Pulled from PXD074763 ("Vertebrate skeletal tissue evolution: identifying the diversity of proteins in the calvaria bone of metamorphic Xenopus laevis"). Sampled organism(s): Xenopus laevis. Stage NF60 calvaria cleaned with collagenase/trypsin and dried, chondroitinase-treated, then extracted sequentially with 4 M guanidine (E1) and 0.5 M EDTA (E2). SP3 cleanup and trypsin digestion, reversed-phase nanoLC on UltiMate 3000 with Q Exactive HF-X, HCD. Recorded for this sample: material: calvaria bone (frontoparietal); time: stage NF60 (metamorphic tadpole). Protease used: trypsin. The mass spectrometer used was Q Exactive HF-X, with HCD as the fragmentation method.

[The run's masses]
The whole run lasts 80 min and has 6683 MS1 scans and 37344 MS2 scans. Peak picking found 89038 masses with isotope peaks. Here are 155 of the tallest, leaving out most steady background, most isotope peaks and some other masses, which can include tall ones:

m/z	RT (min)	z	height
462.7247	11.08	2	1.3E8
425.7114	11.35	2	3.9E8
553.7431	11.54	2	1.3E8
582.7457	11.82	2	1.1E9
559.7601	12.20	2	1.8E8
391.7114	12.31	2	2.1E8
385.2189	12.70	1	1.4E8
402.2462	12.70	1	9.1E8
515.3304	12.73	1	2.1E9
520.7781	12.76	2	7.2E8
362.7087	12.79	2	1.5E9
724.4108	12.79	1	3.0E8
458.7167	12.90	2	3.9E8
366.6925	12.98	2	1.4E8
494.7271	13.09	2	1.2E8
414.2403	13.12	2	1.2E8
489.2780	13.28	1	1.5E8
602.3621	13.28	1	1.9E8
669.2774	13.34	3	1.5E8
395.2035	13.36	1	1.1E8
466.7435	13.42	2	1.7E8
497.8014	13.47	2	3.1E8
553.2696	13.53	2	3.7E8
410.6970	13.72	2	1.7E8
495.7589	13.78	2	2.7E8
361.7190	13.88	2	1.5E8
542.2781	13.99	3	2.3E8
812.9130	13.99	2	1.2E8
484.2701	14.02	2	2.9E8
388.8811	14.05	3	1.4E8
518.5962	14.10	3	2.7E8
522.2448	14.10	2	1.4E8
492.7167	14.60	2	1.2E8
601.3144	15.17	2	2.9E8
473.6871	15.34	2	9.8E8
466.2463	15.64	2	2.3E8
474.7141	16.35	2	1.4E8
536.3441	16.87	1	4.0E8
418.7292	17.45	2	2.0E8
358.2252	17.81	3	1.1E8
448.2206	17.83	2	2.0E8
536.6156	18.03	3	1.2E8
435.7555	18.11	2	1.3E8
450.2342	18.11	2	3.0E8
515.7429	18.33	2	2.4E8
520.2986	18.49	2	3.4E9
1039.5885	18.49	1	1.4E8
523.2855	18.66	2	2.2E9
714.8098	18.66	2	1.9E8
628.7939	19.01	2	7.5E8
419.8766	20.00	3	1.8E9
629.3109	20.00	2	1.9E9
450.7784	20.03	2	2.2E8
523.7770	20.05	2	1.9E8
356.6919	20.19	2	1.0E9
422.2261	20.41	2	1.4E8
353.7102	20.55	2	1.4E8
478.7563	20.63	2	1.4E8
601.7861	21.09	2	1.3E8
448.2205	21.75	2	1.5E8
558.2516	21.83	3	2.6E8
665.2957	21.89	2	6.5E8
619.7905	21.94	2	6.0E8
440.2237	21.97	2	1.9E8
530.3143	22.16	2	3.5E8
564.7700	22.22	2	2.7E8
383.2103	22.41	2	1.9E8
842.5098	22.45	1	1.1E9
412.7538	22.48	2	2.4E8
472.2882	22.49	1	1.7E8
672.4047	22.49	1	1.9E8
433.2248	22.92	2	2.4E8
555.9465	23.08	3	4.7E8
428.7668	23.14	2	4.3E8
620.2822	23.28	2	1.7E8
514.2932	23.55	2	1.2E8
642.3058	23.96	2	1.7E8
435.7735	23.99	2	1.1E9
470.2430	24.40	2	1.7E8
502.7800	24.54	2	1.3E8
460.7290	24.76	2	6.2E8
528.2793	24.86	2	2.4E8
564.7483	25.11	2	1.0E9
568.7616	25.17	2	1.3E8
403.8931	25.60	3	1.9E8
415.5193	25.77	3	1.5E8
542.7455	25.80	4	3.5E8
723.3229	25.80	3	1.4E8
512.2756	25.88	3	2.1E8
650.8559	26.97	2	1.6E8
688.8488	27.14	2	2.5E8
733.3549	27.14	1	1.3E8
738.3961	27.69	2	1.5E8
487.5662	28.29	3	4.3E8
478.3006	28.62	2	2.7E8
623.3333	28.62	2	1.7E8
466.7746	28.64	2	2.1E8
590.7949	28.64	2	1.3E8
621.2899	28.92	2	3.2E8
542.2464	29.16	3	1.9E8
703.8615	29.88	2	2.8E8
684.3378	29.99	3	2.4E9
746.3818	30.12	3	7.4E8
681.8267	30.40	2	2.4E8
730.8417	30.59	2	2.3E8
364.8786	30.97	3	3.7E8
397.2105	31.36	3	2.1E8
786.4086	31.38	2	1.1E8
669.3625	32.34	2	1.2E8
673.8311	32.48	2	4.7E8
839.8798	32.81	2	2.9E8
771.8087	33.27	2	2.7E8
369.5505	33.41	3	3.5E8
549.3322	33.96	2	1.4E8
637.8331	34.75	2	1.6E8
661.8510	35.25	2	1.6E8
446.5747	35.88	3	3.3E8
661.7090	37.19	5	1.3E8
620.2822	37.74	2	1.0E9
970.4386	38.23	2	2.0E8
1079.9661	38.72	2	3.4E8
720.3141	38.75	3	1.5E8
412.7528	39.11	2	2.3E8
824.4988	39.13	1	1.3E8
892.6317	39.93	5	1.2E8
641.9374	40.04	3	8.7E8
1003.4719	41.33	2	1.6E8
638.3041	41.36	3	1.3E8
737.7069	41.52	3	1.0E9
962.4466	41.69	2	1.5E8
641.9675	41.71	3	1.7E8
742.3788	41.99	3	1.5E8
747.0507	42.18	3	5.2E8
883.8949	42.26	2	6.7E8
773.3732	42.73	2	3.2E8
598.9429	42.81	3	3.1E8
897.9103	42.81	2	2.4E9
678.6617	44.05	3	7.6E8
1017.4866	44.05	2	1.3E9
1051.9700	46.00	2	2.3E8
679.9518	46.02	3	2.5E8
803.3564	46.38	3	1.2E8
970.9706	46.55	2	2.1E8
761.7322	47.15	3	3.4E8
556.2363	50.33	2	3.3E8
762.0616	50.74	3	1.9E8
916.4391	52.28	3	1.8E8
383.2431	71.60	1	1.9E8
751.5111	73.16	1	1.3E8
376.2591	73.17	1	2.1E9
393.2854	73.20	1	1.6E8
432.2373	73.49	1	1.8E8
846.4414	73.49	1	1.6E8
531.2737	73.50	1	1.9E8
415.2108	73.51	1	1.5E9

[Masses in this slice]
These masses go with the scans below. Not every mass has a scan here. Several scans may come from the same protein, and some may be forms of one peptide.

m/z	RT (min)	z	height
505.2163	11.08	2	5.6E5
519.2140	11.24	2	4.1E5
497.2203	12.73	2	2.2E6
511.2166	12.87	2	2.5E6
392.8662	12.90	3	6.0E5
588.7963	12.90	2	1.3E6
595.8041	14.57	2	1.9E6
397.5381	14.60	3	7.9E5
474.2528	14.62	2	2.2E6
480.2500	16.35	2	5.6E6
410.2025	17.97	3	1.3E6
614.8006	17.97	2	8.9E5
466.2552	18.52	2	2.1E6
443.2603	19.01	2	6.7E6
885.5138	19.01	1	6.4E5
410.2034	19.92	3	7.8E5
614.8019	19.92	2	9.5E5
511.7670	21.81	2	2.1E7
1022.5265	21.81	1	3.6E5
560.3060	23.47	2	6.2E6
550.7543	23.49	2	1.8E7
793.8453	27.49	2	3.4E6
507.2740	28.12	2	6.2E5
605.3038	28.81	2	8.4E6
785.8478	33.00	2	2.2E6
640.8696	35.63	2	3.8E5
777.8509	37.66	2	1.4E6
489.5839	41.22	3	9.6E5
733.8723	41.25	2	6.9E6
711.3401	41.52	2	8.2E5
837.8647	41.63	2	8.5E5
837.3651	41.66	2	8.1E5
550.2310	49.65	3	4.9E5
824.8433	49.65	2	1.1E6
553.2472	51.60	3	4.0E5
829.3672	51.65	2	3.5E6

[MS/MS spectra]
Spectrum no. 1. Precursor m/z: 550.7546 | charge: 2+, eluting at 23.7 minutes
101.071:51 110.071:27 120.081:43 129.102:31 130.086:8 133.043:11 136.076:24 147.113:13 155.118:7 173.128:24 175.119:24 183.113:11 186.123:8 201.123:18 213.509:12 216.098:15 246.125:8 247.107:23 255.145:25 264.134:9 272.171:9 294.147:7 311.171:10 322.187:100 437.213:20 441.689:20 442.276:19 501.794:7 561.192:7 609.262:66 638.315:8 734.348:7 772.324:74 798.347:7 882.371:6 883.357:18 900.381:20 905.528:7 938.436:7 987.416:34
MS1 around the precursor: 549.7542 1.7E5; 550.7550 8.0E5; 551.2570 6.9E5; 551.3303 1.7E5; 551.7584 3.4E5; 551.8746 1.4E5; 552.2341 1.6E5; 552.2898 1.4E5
Peak labels: {"Q immonium": 101.071, "F immonium": 120.081, "Y immonium": 136.076, "a2": 173.128, "y1": 175.119, "b2-H2O": 183.113, "b2": 201.123, "int. SQ": 216.098, "b3-H2O": 311.171, "y2": 322.187, "y3": 437.213, "y7-H2O++": 441.689, "y5": 609.262, "y6": 772.324, "y7-H2O": 882.371, "y7-NH3": 883.357, "y7": 900.381, "y8": 987.416}
Top candidate: LSQYGDDFR
How sure: confident, 99%
Not ruled out: -

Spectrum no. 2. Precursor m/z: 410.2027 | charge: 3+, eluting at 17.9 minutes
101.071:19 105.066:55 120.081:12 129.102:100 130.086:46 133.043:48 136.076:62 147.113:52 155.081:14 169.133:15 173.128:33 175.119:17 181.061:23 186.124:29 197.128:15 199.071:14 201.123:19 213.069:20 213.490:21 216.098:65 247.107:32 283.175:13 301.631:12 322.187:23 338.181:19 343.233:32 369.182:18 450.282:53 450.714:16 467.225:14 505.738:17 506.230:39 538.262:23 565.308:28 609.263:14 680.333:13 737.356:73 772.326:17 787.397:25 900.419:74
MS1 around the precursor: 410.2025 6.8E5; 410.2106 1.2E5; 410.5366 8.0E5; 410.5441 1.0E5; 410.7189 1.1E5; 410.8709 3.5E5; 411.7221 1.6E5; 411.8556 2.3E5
Relative to scan 1, this peptide measures about 128.09 Da heavier. Recurring here: that scan's b2. Shifted by that mass: that scan's y2 to 450.282 (y3 here), y3 to 565.308 (y4 here), y5 to 737.356 (y6 here), y6 to 900.419 (y7 here).
Peak labels: {"Q immonium": 101.071, "F immonium": 120.081, "y1-H2O": 129.102, "y1-NH3": 130.086, "Y immonium": 136.076, "y1": 147.113, "a2": 173.128, "b2": 201.123, "int. SQ": 216.098, "y6++": 369.182, "y3": 450.282, "y7++": 450.714, "y8-H2O++": 505.738, "y8-NH3++": 506.230, "y4": 565.308, "y5": 680.333, "y6": 737.356, "y7": 900.419}
Top candidate: LSQYGDDFRK
How sure: confident, 99%
Not ruled out: -

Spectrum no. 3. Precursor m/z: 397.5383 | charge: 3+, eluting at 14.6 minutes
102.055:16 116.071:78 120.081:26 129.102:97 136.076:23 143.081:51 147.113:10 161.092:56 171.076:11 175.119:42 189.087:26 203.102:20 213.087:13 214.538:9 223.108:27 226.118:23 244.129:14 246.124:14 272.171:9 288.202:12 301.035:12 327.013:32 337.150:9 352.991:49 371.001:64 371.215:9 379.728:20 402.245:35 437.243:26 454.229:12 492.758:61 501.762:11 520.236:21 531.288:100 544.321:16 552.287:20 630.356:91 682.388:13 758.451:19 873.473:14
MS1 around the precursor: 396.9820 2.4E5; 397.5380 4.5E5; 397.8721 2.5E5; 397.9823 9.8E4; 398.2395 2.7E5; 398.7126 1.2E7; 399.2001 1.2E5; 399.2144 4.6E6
Peak labels: {"E immonium": 102.055, "a2": 161.092, "b2-H2O": 171.076, "y1": 175.119, "b2": 189.087, "int. DK": 244.129, "y2": 288.202, "y6-NH3++": 371.215, "y6++": 379.728, "y3": 402.245, "y7++": 437.243, "y8-H2O++": 492.758, "y8++": 501.762, "y4": 531.288, "y9++": 552.287, "y5": 630.356, "y6": 758.451, "y7": 873.473}
Top candidate: STEDKVENIR
How sure: confident, 99%
Not ruled out: -

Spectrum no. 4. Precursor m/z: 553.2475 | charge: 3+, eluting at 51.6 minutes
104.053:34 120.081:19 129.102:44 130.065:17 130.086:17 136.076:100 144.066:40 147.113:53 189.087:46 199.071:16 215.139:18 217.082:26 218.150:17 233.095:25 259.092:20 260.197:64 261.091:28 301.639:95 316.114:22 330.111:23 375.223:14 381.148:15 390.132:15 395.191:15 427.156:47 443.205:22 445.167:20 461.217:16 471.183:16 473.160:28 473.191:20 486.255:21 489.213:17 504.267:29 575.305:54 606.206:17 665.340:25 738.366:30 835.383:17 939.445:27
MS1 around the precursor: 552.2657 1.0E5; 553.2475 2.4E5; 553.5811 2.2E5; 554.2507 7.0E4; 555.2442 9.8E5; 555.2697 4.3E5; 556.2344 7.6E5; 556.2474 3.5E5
Peak labels: {"M immonium": 104.053, "y1-H2O": 129.102, "y1-NH3": 130.086, "Y immonium": 136.076, "y1": 147.113, "a2": 189.087, "b2-H2O": 199.071, "b2": 217.082, "int. TM": 233.095, "int. EE": 259.092, "y2": 260.197, "int. ME": 261.091, "int. AED": 316.114, "b3-H2O": 330.111, "y3": 375.223, "int. MEE": 390.132, "y8-H2O++": 461.217, "y4-H2O": 486.255, "y4": 504.267, "y5": 575.305, "b5": 606.206, "y6": 738.366, "y7-NH3": 835.383, "y8": 939.445}
Top candidate: DTMEELSNYAEDLK
How sure: confident, 99%
Not ruled out: -

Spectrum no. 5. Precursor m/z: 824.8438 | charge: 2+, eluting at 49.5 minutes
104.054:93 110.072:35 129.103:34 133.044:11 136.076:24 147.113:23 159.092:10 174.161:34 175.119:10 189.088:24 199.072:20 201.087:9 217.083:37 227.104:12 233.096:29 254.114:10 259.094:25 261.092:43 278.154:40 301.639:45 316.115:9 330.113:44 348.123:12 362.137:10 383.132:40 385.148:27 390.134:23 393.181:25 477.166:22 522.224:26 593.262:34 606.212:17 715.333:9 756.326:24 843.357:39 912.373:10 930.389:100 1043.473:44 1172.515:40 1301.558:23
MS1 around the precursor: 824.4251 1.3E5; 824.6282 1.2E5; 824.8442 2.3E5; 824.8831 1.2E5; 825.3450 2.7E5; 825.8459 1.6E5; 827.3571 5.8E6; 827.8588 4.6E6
Peak labels: {"M immonium": 104.054, "y1-H2O": 129.103, "Y immonium": 136.076, "y1": 147.113, "a2": 189.088, "b2-H2O": 199.072, "int. AE": 201.087, "b2": 217.083, "int. TM": 233.096, "int. EE": 259.094, "int. ME": 261.092, "y2": 278.154, "int. AED": 316.115, "b3-H2O": 330.113, "b3": 348.123, "int. TME": 362.137, "int. MEE": 390.134, "y3": 393.181, "b4": 477.166, "y4": 522.224, "y5": 593.262, "b5": 606.212, "y6": 756.326, "y7": 843.357, "y8-H2O": 912.373, "y8": 930.389, "y9": 1043.473, "y10": 1172.515, "y11": 1301.558}
Top candidate: DTMEELSSYAEDMK
How sure: fairly confident, 90%
Not ruled out: -

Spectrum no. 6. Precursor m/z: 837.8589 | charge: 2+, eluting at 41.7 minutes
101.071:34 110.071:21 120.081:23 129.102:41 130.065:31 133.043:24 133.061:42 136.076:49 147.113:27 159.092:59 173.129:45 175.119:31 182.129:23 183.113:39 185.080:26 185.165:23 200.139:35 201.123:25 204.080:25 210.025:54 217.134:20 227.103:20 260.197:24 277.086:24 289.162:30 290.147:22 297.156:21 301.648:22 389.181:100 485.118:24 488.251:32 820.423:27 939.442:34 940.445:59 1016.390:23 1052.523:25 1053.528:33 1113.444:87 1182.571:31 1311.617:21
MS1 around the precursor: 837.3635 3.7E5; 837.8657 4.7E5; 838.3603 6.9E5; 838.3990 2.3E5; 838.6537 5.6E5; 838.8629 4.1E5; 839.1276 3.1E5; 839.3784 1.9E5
Peak labels: {"Y immonium": 136.076, "y1": 147.113, "y8": 940.445, "y9": 1053.528, "y10": 1182.571, "y11": 1311.617}
Top candidate: DTM[Oxidation]EELSN[Deamidated]YAEDLK
How sure: leaning, 75%
Not ruled out: none of these (doubtful, 25%)

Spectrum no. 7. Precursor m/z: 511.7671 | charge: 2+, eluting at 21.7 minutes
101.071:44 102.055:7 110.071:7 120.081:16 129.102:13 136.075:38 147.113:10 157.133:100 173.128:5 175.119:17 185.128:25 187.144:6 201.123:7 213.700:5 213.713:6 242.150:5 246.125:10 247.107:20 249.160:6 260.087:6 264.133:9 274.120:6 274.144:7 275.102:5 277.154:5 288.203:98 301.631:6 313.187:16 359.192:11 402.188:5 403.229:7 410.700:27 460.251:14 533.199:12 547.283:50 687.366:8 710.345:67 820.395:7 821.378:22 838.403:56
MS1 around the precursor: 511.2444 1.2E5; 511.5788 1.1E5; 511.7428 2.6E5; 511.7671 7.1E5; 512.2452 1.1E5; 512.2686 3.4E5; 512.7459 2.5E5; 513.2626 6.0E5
Peak labels: {"Q immonium": 101.071, "Y immonium": 136.075, "a2": 157.133, "y1": 175.119, "b2": 185.128, "int. IQ": 242.150, "int. SGD": 260.087, "y5++": 274.144, "y2": 288.203, "b3": 313.187, "y3": 403.229, "y7-H2O++": 410.700, "y4": 460.251, "y5": 547.283, "y6": 710.345, "y7-H2O": 820.395, "y7-NH3": 821.378, "y7": 838.403}
Top candidate: AIQYSGDLR
How sure: confident, 99%
Not ruled out: -

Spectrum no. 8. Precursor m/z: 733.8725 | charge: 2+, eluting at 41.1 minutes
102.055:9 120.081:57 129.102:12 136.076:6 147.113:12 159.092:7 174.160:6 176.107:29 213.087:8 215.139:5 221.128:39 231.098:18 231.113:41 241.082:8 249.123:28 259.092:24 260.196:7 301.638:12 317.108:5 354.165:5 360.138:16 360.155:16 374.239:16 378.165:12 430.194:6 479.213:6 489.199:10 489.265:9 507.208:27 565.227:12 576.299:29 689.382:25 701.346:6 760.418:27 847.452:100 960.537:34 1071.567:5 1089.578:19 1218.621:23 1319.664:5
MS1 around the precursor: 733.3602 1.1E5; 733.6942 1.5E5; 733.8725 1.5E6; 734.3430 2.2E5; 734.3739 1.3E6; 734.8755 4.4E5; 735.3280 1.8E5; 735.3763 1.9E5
Peak labels: {"E immonium": 102.055, "F immonium": 120.081, "y1-H2O": 129.102, "y1": 147.113, "int. TE-H2O": 213.087, "a2": 221.128, "int. TE": 231.098, "b2-H2O": 231.113, "int. EE-H2O": 241.082, "b2": 249.123, "int. EE": 259.092, "y2": 260.196, "int. SDN": 317.108, "int. TEE": 360.138, "b3-H2O": 360.155, "y3": 374.239, "b3": 378.165, "int. LSDN": 430.194, "a4": 479.213, "b4-H2O": 489.199, "y4": 489.265, "b4": 507.208, "y5": 576.299, "y6": 689.382, "y7": 760.418, "y8": 847.452, "y9": 960.537, "y10-H2O": 1071.567, "y10": 1089.578, "y11": 1218.621, "y12": 1319.664}
Top candidate: FTEEISALSDNLK
How sure: confident, 99%
Not ruled out: -

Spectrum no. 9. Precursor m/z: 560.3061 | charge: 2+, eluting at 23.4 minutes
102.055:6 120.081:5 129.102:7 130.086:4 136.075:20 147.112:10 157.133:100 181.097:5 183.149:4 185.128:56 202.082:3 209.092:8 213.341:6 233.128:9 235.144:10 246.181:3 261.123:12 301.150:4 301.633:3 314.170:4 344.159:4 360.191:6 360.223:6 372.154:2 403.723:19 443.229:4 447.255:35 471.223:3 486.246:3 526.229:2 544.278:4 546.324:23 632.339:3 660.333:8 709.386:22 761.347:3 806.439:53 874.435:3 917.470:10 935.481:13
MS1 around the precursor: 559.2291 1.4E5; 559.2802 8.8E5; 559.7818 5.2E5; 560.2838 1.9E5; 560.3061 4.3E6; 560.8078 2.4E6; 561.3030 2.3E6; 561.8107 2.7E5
Peak labels: {"E immonium": 102.055, "y1-H2O": 129.102, "y1-NH3": 130.086, "Y immonium": 136.075, "y1": 147.112, "a2": 157.133, "b2": 185.128, "int. SN": 202.082, "int. PY-CO": 233.128, "y2": 246.181, "int. PY": 261.123, "int. VSN": 301.150, "b3": 314.170, "int. PYV": 360.191, "y3": 360.223, "y7++": 403.723, "y4": 447.255, "y5": 546.324, "int. PYVSNV": 660.333, "y6": 709.386, "y7": 806.439, "b8": 874.435, "y8-H2O": 917.470, "y8": 935.481}
Top candidate: AIEPYVSNVK
How sure: confident, 99%
Not ruled out: -

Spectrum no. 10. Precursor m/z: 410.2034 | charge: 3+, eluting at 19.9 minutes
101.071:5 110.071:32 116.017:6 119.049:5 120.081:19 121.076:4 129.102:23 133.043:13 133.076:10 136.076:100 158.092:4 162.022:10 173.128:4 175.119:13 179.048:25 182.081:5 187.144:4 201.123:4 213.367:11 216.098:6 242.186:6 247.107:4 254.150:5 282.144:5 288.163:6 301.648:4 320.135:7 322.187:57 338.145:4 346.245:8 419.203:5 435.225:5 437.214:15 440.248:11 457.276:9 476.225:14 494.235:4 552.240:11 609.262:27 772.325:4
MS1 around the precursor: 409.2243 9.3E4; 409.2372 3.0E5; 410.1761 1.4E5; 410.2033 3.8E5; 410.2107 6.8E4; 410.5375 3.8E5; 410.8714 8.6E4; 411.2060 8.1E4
Compared with scan 1, the neutral mass is about 128.09 Da heavier. Shared peaks include that scan's y1, y2, y3, y5 and y6.
Peak labels: {"Q immonium": 101.071, "F immonium": 120.081, "Y immonium": 136.076, "y1-NH3": 158.092, "int. LS-CO": 173.128, "y1": 175.119, "int. LS": 201.123, "int. SQ": 216.098, "b2": 242.186, "y2": 322.187, "y3-H2O": 419.203, "y3": 437.214, "b4-NH3": 440.248, "b4": 457.276, "y4": 552.240, "y5": 609.262, "y6": 772.325}
Top candidate: KLSQYGDDFR
How sure: confident, 99%
Not ruled out: -

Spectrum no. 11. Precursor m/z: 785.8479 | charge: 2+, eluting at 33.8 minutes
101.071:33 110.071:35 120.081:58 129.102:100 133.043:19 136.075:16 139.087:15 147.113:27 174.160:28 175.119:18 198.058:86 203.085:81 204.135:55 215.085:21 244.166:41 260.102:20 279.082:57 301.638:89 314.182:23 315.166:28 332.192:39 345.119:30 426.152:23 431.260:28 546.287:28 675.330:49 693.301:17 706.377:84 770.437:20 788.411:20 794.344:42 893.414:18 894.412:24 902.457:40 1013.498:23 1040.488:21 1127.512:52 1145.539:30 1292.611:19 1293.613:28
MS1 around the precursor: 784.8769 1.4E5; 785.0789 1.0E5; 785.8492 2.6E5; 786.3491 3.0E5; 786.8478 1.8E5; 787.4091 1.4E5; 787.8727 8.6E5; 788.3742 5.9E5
Peak labels: {"Q immonium": 101.071, "F immonium": 120.081, "y1-H2O": 129.102, "y1": 147.113, "y2": 204.135, "b2-CH4SO": 215.085, "b2": 279.082, "y3-H2O": 314.182, "y3-NH3": 315.166, "y3": 332.192, "b3": 426.152, "y4": 431.260, "y5": 546.287, "y6": 675.330, "y7": 788.411, "y8": 902.457, "y9-NH3": 1013.498, "y10": 1145.539, "y11": 1292.611, "y11 isotope": 1293.613}
Top candidate: M[Oxidation]MFDQNIEDVQGK
How sure: tentative, 60%
Not ruled out: MM[Oxidation]FDQNIEDVQGK (doubtful, 35%)

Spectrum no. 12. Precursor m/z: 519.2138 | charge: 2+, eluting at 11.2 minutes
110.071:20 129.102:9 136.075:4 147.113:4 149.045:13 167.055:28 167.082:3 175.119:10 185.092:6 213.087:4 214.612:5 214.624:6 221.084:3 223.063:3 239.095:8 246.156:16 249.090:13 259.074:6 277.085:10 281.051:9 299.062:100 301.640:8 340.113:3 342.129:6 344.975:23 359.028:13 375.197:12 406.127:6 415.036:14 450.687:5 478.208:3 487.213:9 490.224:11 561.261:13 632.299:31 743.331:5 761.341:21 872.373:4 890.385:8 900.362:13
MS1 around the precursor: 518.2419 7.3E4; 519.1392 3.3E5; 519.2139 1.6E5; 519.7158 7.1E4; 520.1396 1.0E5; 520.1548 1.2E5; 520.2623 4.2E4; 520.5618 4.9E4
Peak labels: {"y1": 175.119, "b2-CH4SO": 213.087, "y2": 246.156, "a2": 249.090, "b2-H2O": 259.074, "b2": 277.085, "b3-CH4SO": 342.129, "y3": 375.197, "b3": 406.127, "parent-CH4SO++": 487.213, "y4": 490.224, "y5": 561.261, "y6": 632.299, "y7-H2O": 743.331, "y7": 761.341, "y8-H2O": 872.373, "y8": 890.385}
Top candidate: M[Oxidation]EEAADEAR
How sure: confident, 99%
Not ruled out: -

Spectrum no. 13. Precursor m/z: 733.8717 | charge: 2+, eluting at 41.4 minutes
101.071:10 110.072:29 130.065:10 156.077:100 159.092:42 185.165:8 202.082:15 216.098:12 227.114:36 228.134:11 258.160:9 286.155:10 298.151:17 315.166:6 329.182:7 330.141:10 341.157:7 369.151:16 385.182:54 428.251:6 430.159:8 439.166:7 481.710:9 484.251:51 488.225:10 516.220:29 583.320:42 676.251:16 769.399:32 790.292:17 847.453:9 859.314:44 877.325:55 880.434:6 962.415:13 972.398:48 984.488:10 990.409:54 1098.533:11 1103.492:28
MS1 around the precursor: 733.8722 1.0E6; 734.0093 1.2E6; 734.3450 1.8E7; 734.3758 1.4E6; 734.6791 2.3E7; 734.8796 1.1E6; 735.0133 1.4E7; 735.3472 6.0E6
Peak labels: {"y8": 847.453}
Top candidate: FTEEISALSDNLK
How sure: tentative, 60%
Not ruled out: none of these (tentative, 40%)

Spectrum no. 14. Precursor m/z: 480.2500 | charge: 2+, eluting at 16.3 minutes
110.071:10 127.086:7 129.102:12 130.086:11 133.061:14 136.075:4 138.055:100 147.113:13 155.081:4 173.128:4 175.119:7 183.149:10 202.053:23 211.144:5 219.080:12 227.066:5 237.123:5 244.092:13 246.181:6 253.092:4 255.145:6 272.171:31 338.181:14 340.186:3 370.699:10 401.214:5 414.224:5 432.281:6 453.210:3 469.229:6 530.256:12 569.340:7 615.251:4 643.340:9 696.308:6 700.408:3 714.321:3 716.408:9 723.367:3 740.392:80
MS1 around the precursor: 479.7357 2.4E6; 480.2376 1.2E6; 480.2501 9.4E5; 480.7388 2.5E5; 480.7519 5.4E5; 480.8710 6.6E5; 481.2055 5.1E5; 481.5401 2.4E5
Peak labels: {"H immonium": 110.071, "y1-H2O": 129.102, "y1-NH3": 130.086, "y1": 147.113, "b2-NH3": 227.066, "b2": 244.092, "y2": 246.181, "y7-NH3++": 414.224, "y4": 432.281, "y5": 569.340, "b5": 615.251, "b6-H2O": 696.308, "b6": 714.321, "y6": 716.408}
Top candidate: DQFHSVVK
How sure: confident, 99%
Not ruled out: -

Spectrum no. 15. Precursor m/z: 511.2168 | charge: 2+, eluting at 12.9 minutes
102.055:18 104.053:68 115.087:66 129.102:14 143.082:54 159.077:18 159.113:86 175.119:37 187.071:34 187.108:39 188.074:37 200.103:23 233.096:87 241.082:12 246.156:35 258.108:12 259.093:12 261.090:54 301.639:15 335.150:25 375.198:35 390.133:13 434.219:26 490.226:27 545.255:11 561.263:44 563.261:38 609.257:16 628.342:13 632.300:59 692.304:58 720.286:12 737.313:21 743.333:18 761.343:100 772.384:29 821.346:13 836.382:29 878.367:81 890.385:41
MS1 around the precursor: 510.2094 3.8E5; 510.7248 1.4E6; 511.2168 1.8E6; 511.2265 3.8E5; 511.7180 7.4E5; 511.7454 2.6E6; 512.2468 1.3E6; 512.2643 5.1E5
Against scan 12, the neutral mass is about 15.99 Da lighter. Shared peaks include that scan's y1, y2, y3, y4, y5, y6, y7 and y8. Moved by the same mass: that scan's b2 to 261.090, b3 to 390.133.
Peak labels: {"E immonium": 102.055, "M immonium": 104.053, "int. AA-CO": 115.087, "int. AA": 143.082, "int. AD-CO": 159.077, "y1": 175.119, "int. AD": 187.071, "a2": 233.096, "int. EE-H2O": 241.082, "y2": 246.156, "int. AAD": 258.108, "int. EE": 259.093, "b2": 261.090, "y3": 375.198, "b3": 390.133, "y4": 490.226, "y5": 561.263, "y6": 632.300, "y7-H2O": 743.333, "y7": 761.343, "y8": 890.385}
Top candidate: MEEAADEAR
How sure: confident, 99%
Not ruled out: -

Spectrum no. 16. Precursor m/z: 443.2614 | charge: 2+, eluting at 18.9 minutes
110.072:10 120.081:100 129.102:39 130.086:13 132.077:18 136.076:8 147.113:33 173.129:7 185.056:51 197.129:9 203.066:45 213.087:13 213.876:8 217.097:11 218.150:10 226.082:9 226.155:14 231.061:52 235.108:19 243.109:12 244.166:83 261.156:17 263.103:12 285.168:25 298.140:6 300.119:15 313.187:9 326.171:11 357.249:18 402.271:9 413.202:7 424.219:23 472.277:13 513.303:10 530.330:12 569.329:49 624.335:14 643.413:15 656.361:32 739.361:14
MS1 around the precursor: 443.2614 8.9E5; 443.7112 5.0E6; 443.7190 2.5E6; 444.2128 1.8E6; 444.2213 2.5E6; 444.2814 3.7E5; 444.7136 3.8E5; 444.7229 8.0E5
Peak labels: {"y1-H2O": 129.102, "y1-NH3": 130.086, "y1": 147.113, "y2": 218.150, "b2-NH3": 226.082, "b2": 243.109, "y4": 402.271, "y5-NH3": 513.303, "y5": 530.330, "y6": 643.413}
Top candidate: NQLQALAK
How sure: fairly confident, 90%
Not ruled out: -
Further peaks fit a co-eluting peptide: DDSPDLPK (2+), giving b2 231.061, y2 244.166, y3 357.249, y4 472.277, y5 569.329, y6 656.361

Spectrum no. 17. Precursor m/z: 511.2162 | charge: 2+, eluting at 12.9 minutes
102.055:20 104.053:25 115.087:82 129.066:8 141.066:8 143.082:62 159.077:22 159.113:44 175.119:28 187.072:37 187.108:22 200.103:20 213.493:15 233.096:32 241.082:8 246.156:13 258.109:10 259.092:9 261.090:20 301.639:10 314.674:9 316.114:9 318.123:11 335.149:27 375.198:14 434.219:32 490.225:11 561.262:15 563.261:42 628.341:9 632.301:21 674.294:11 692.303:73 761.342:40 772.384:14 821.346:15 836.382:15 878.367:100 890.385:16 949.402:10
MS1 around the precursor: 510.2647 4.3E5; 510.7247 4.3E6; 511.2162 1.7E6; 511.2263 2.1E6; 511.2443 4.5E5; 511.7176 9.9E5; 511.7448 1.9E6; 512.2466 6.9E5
The same precursor as scan 15 and at about the same time. Recurring here: that scan's y1, y2, y3, y4, y5, y6, y7 and y8.
Peak labels: {"E immonium": 102.055, "M immonium": 104.053, "y1": 175.119, "a2": 233.096, "y2": 246.156, "int. AAD": 258.109, "b2": 261.090, "int. ADE": 316.114, "y3": 375.198, "y4": 490.225, "y5": 561.262, "y6": 632.301, "y7": 761.342, "y8": 890.385}
Top candidate: MEEAADEAR
How sure: confident, 99%
Not ruled out: -

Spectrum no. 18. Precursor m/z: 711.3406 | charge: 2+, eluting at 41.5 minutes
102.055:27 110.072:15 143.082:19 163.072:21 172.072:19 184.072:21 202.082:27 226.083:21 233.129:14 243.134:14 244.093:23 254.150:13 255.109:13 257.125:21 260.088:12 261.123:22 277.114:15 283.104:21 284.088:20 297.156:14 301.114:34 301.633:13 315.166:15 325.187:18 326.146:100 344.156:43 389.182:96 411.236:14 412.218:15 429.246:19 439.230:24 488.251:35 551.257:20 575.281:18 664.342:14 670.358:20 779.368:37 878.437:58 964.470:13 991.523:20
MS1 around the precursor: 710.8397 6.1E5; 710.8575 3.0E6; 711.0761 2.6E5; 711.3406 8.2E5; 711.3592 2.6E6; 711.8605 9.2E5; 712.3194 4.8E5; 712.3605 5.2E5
Peak labels: none
Top candidate: unassigned

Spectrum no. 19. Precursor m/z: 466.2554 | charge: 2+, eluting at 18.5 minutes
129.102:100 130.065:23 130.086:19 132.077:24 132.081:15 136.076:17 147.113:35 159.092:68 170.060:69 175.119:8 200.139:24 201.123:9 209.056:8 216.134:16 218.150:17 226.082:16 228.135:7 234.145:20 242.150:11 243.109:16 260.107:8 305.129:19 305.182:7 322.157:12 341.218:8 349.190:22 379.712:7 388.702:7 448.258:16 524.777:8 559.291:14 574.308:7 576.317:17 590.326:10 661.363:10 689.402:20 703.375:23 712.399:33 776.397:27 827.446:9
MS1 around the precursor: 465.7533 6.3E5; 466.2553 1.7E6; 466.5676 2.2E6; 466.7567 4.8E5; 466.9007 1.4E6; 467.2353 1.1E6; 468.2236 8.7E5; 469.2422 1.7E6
Peak labels: {"y1-H2O": 129.102, "y1-NH3": 130.086, "y1": 147.113, "y2-H2O": 200.139, "y2-NH3": 201.123, "y2": 218.150, "b2-NH3": 226.082, "b2": 243.109, "int. LQV": 341.218, "y3": 349.190, "y4": 448.258, "y5-NH3": 559.291, "y5": 576.317, "y6": 689.402}
Top candidate: NQLQVMAK
How sure: confident, 99%
Not ruled out: -

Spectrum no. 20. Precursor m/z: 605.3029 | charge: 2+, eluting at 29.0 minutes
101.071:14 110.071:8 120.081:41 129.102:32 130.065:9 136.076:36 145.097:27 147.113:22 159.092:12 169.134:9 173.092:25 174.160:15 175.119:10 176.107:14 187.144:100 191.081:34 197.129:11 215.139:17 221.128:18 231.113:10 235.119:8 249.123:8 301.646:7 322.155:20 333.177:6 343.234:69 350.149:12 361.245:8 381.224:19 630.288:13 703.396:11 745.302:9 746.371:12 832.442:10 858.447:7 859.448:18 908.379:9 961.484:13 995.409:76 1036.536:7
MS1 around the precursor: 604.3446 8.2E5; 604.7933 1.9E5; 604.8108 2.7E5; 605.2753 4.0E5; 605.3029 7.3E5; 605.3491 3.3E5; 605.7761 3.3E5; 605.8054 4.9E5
Peak labels: {"F immonium": 120.081, "y1-H2O": 129.102, "y1": 147.113, "a2": 221.128, "b2-H2O": 231.113, "b2": 249.123, "y3": 333.177, "y7": 703.396, "y8": 832.442, "y9": 961.484}
Top candidate: FTEEVSALADK
How sure: confident, 99%
Not ruled out: -

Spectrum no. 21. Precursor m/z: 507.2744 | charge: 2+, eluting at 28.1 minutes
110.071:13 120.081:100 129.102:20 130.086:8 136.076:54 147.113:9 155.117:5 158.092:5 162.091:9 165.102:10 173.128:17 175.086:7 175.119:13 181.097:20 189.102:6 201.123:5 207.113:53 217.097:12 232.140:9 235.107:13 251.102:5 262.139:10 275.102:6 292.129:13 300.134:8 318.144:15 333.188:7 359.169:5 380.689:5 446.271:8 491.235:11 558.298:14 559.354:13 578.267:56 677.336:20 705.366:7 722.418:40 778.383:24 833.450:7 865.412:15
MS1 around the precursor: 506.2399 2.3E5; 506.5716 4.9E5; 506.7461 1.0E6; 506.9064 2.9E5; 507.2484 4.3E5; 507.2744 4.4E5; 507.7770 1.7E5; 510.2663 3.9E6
Peak labels: {"Y immonium": 136.076, "y1-NH3": 158.092, "y1": 175.119, "y2": 232.140, "b2-NH3": 275.102, "b2": 292.129, "y3": 333.188, "y4": 446.271, "y5": 559.354, "y6": 722.418, "y7-NH3": 833.450}
Top candidate: YQYLITGR
How sure: confident, 99%
Not ruled out: -

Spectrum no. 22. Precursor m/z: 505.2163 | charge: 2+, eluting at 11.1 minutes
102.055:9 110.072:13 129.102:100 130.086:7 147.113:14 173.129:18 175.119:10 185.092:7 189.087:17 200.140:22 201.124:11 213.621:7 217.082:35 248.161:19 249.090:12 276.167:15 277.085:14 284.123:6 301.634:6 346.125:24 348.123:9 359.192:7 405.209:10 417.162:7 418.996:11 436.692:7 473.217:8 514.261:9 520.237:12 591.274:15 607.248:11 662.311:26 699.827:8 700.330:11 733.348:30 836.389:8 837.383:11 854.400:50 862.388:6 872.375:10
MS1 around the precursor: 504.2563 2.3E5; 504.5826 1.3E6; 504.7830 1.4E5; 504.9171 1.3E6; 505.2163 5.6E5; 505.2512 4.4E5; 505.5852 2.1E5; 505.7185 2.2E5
Peak labels: {"E immonium": 102.055, "y1": 175.119, "a2": 249.090, "y2": 276.167, "b2": 277.085, "b3-CH4SO": 284.123, "int. DET": 346.125, "b3": 348.123, "y3": 405.209, "int. ADET": 417.162, "parent-CH4SO++": 473.217, "y4": 520.237, "y5": 591.274, "y6": 662.311, "y7": 733.348, "y8": 862.388}
Top candidate: M[Oxidation]EAAADETR
How sure: confident, 99%
Not ruled out: -

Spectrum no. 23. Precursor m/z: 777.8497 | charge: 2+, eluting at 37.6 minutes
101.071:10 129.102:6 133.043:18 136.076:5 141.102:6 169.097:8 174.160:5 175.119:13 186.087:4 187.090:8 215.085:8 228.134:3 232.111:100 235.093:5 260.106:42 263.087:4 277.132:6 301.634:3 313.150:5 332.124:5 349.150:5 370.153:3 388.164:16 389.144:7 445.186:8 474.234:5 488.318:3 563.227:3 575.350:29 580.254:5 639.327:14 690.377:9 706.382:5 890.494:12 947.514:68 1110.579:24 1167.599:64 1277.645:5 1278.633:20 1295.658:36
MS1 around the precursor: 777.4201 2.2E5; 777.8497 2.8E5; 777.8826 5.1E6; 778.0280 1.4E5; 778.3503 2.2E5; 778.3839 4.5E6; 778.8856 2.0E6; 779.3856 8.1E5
Peak labels: {"Q immonium": 101.071, "y1-H2O": 129.102, "a2": 235.093, "b2": 263.087}
Top candidate: MMFDQNIEDVQGK
How sure: tentative, 60%
Not ruled out: none of these (tentative, 40%)

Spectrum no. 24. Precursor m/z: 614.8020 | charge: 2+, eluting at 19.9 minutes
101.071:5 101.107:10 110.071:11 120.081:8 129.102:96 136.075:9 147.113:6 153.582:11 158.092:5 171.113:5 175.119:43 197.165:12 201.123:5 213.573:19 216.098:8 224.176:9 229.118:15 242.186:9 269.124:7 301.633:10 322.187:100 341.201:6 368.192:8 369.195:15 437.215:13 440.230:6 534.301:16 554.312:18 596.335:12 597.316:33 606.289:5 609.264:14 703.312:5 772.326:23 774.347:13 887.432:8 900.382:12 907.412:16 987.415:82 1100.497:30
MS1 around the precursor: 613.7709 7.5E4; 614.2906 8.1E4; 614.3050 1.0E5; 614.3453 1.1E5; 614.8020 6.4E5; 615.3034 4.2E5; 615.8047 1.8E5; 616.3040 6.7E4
The same neutral mass as scan 10, in a different charge state and at about the same time. The peaks in common include that scan's b2, y1, y2, y3, y5 and y6.
Peak labels: {"Q immonium": 101.071, "a1": 101.107, "F immonium": 120.081, "Y immonium": 136.075, "y1-NH3": 158.092, "y1": 175.119, "int. LS": 201.123, "int. SQ": 216.098, "b2-H2O": 224.176, "b2": 242.186, "y2": 322.187, "y3": 437.215, "parent-NH3++": 606.289, "y5": 609.264, "y6": 772.326, "y7": 900.382, "b8": 907.412, "y8": 987.415, "y9": 1100.497}
Top candidate: KLSQYGDDFR
How sure: confident, 99%
Not ruled out: -

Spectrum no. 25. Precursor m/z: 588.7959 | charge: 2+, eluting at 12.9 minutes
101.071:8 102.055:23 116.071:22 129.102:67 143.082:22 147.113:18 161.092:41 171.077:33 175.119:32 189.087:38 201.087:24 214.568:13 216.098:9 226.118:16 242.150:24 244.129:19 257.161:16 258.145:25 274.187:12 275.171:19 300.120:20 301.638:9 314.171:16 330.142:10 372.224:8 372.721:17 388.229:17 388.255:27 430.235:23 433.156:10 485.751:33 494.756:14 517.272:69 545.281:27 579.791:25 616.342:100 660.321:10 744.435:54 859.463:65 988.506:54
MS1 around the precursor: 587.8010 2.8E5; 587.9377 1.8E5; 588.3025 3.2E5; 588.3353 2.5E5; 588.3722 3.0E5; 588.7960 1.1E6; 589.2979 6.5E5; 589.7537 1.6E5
Peak labels: {"E immonium": 102.055, "a2": 161.092, "b2-H2O": 171.077, "y1": 175.119, "b2": 189.087, "int. DK": 244.129, "y2-NH3": 257.161, "y2": 274.187, "b3-H2O": 300.120, "y6++": 372.721, "y3": 388.229, "y7++": 430.235, "b4": 433.156, "y8-H2O++": 485.751, "y8++": 494.756, "y4": 517.272, "y9++": 545.281, "parent-H2O++": 579.791, "y5": 616.342, "b6": 660.321, "y6": 744.435, "y7": 859.463, "y8": 988.506}
Top candidate: STEDKVENVR
How sure: confident, 99%
Not ruled out: -

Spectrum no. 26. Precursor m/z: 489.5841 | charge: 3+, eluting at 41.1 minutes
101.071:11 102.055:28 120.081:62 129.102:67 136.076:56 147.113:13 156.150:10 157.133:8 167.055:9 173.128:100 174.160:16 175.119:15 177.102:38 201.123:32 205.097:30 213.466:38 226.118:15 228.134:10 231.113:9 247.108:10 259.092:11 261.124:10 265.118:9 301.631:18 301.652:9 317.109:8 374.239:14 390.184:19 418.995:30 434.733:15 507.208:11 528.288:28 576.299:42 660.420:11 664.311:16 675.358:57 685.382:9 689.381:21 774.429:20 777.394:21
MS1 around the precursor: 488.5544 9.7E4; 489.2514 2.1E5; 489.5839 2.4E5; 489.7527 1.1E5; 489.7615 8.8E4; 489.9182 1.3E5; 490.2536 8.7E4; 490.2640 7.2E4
Same neutral mass as scan 8, at another charge and at about the same time. Recurring here: that scan's b4, y1, y3, y5 and y6.
Peak labels: {"E immonium": 102.055, "F immonium": 120.081, "y1-H2O": 129.102, "y1": 147.113, "b2-H2O": 231.113, "y3": 374.239, "b4": 507.208, "y5": 576.299, "y6": 689.381}
Top candidate: FTEEISALSDNLK
How sure: fairly confident, 90%
Not ruled out: -

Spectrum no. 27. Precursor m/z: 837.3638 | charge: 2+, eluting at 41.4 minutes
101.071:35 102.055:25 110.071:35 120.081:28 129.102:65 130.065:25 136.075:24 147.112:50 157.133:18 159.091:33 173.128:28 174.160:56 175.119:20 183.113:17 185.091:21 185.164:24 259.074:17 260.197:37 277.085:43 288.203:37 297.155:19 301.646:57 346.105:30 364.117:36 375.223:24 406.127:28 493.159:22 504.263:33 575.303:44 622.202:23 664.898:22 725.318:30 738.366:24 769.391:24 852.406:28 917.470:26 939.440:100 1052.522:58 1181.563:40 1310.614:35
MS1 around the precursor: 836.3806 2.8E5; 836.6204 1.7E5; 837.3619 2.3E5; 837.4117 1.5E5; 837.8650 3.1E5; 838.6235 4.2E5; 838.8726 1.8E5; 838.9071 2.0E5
Compared with scan 4, the neutral mass is about 15.99 Da heavier. Recurring here: that scan's y1, y2, y3, y4, y5, y6 and y8. Shifted by that mass: scan 4's b5 to 622.202.
Peak labels: {"E immonium": 102.055, "y1-H2O": 129.102, "Y immonium": 136.075, "y1": 147.112, "int. M[Oxidation]E-H2O": 259.074, "y2": 260.197, "int. M[Oxidation]E": 277.085, "b3-H2O": 346.105, "b3": 364.117, "y3": 375.223, "int. M[Oxidation]EE": 406.127, "b4": 493.159, "y4": 504.263, "y5": 575.303, "b5": 622.202, "y6": 738.366, "y7": 852.406, "y8": 939.440, "y9": 1052.522, "y10": 1181.563, "y11": 1310.614}
Top candidate: DTM[Oxidation]EELSNYAEDLK
How sure: confident, 99%
Not ruled out: -

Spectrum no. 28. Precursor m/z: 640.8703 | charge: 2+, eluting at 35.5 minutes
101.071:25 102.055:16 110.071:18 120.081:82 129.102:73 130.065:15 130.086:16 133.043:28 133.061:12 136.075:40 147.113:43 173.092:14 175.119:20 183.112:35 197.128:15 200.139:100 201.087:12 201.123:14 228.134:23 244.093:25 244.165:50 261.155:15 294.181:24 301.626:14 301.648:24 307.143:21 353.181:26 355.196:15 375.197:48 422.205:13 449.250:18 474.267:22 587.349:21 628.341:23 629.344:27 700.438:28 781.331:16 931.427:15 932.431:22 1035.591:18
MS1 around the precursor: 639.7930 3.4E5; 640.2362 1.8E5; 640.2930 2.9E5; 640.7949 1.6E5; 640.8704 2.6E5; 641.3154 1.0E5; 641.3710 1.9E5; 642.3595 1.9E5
Peak labels: none
Top candidate: no reliable match

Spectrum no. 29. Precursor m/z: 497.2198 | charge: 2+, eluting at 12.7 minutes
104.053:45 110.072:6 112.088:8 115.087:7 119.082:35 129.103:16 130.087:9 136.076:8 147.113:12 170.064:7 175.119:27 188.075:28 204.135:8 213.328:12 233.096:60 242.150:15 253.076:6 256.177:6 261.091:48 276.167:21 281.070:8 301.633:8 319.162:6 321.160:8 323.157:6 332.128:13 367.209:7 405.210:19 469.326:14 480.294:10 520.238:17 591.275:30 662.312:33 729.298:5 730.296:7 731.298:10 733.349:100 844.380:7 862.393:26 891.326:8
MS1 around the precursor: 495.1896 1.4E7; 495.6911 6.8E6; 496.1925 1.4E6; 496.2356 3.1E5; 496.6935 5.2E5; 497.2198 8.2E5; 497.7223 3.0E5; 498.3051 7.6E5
Compared with scan 22, this peptide measures about 15.99 Da lighter. Recurring here: that scan's y1, y2, y3, y4, y5, y6, y7 and y8. Shifted by that mass: scan 22's b2 to 261.091, b3 to 332.128.
Peak labels: {"M immonium": 104.053, "R-NH3 immonium": 112.088, "y1": 175.119, "a2": 233.096, "b2": 261.091, "y2": 276.167, "b3": 332.128, "y3": 405.210, "y4": 520.238, "y5": 591.275, "y6": 662.312, "y7": 733.349, "y8-H2O": 844.380, "y8": 862.393}
Top candidate: MEAAADETR
How sure: confident, 99%
Not ruled out: -

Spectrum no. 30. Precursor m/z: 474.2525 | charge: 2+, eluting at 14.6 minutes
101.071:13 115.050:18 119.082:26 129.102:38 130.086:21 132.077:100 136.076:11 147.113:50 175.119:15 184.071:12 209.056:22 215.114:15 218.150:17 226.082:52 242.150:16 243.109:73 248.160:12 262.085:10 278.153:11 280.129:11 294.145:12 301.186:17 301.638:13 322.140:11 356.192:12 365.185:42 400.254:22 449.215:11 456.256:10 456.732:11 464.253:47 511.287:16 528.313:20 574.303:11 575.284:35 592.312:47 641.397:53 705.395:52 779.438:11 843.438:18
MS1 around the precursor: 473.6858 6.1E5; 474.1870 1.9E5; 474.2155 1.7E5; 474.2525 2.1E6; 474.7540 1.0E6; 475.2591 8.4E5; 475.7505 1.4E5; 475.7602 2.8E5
Compared with scan 19, the neutral mass is about 15.99 Da heavier. The peaks in common include that scan's b2, y1 and y2. Shifted by that mass: that scan's y3 to 365.185, y4 to 464.253, y5 to 592.312, y6 to 705.395.
Peak labels: {"Q immonium": 101.071, "y1-H2O": 129.102, "y1-NH3": 130.086, "y1": 147.113, "a2": 215.114, "y2": 218.150, "b2-NH3": 226.082, "int. QL": 242.150, "b2": 243.109, "y3-CH4SO": 301.186, "b3": 356.192, "y3": 365.185, "y4-CH4SO": 400.254, "y4": 464.253, "y5-CH4SO": 528.313, "y5-NH3": 575.284, "y5": 592.312, "y6-CH4SO": 641.397, "y6": 705.395}
Top candidate: NQLQVM[Oxidation]AK
How sure: confident, 99%
Not ruled out: -

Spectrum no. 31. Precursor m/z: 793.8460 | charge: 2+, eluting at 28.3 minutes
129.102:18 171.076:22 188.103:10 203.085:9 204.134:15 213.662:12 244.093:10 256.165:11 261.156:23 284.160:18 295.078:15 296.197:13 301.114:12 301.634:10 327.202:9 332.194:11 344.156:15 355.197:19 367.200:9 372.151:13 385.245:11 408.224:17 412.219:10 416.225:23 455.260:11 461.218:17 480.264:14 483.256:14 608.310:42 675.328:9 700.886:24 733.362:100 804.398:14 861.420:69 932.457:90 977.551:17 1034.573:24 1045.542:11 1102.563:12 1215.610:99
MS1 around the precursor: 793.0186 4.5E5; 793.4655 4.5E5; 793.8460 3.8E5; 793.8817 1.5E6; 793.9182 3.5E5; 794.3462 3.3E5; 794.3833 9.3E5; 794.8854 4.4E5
Peak labels: {"y1-H2O": 129.102, "y2": 204.134, "b2": 295.078, "y3": 332.194, "y6": 675.328}
Top candidate: M[Oxidation]M[Oxidation]FDQNIEDVQGK
How sure: fairly confident, 90%
Not ruled out: -

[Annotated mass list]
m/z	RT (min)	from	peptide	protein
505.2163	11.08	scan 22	M[Oxidation]EAAADETR	apoe.S
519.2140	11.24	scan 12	M[Oxidation]EEAADEAR	a variant or close relative of apoe.S
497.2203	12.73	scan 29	MEAAADETR	apoe.S
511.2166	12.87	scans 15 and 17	MEEAADEAR	a variant or close relative of apoe.S
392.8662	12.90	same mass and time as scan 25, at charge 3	STEDKVENVR	apoe.S
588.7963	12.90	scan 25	STEDKVENVR	apoe.S
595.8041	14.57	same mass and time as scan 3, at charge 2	STEDKVENIR	a variant or close relative of apoe.S
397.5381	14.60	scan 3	STEDKVENIR	a variant or close relative of apoe.S
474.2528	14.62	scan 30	NQLQVM[Oxidation]AK	apoe.S
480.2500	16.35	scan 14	DQFHSVVK	apoe.S
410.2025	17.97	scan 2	LSQYGDDFRK	apoe.S
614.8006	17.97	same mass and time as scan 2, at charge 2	LSQYGDDFRK	apoe.S
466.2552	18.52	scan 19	NQLQVMAK	apoe.S
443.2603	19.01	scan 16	NQLQALAK	a variant or close relative of apoe.S
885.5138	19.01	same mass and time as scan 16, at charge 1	NQLQALAK	a variant or close relative of apoe.S
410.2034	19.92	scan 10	KLSQYGDDFR	apoe.S
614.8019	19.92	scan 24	KLSQYGDDFR	apoe.S
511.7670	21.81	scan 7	AIQYSGDLR	apoe.S
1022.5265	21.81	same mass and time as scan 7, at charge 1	AIQYSGDLR	apoe.S
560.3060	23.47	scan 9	AIEPYVSNVK	apoe.S
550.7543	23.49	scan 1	LSQYGDDFR	apoe.S
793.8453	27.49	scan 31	M[Oxidation]M[Oxidation]FDQNIEDVQGK	apoe.S
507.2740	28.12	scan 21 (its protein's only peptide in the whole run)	YQYLITGR	timp3 (rests on one peptide)
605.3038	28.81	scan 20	FTEEVSALADK	a variant or close relative of apoe.S
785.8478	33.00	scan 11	M[Oxidation]MFDQNIEDVQGK (site uncertain)	apoe.S
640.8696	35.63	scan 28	unassigned	-
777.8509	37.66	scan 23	MMFDQNIEDVQGK (uncertain)	apoe.S, if the peptide is right
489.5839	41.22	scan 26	FTEEISALSDNLK	apoe.S
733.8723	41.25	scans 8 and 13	FTEEISALSDNLK	apoe.S
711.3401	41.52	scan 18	unassigned	-
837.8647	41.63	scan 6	DTM[Oxidation]EELSN[Deamidated]YAEDLK (uncertain)	apoe.S, if the peptide is right
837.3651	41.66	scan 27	DTM[Oxidation]EELSNYAEDLK	apoe.S
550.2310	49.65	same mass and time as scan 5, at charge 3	DTMEELSSYAEDMK	a variant or close relative of apoe.S
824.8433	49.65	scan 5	DTMEELSSYAEDMK	a variant or close relative of apoe.S
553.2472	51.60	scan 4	DTMEELSNYAEDLK	apoe.S
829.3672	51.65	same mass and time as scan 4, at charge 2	DTMEELSNYAEDLK	apoe.S

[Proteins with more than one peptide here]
- Scans 1, 2, 3, 4, 5, 7, 8, 9, 10, 11, 12, 14, 15, 16, 17, 19, 20, 22, 24, 25, 26, 27, 29, 30 and 31: 17 peptides of Uncharacterized protein (apoe.S, A0A974CCW9) or of its close relatives. Scans 6, 13 and 23 may belong here too.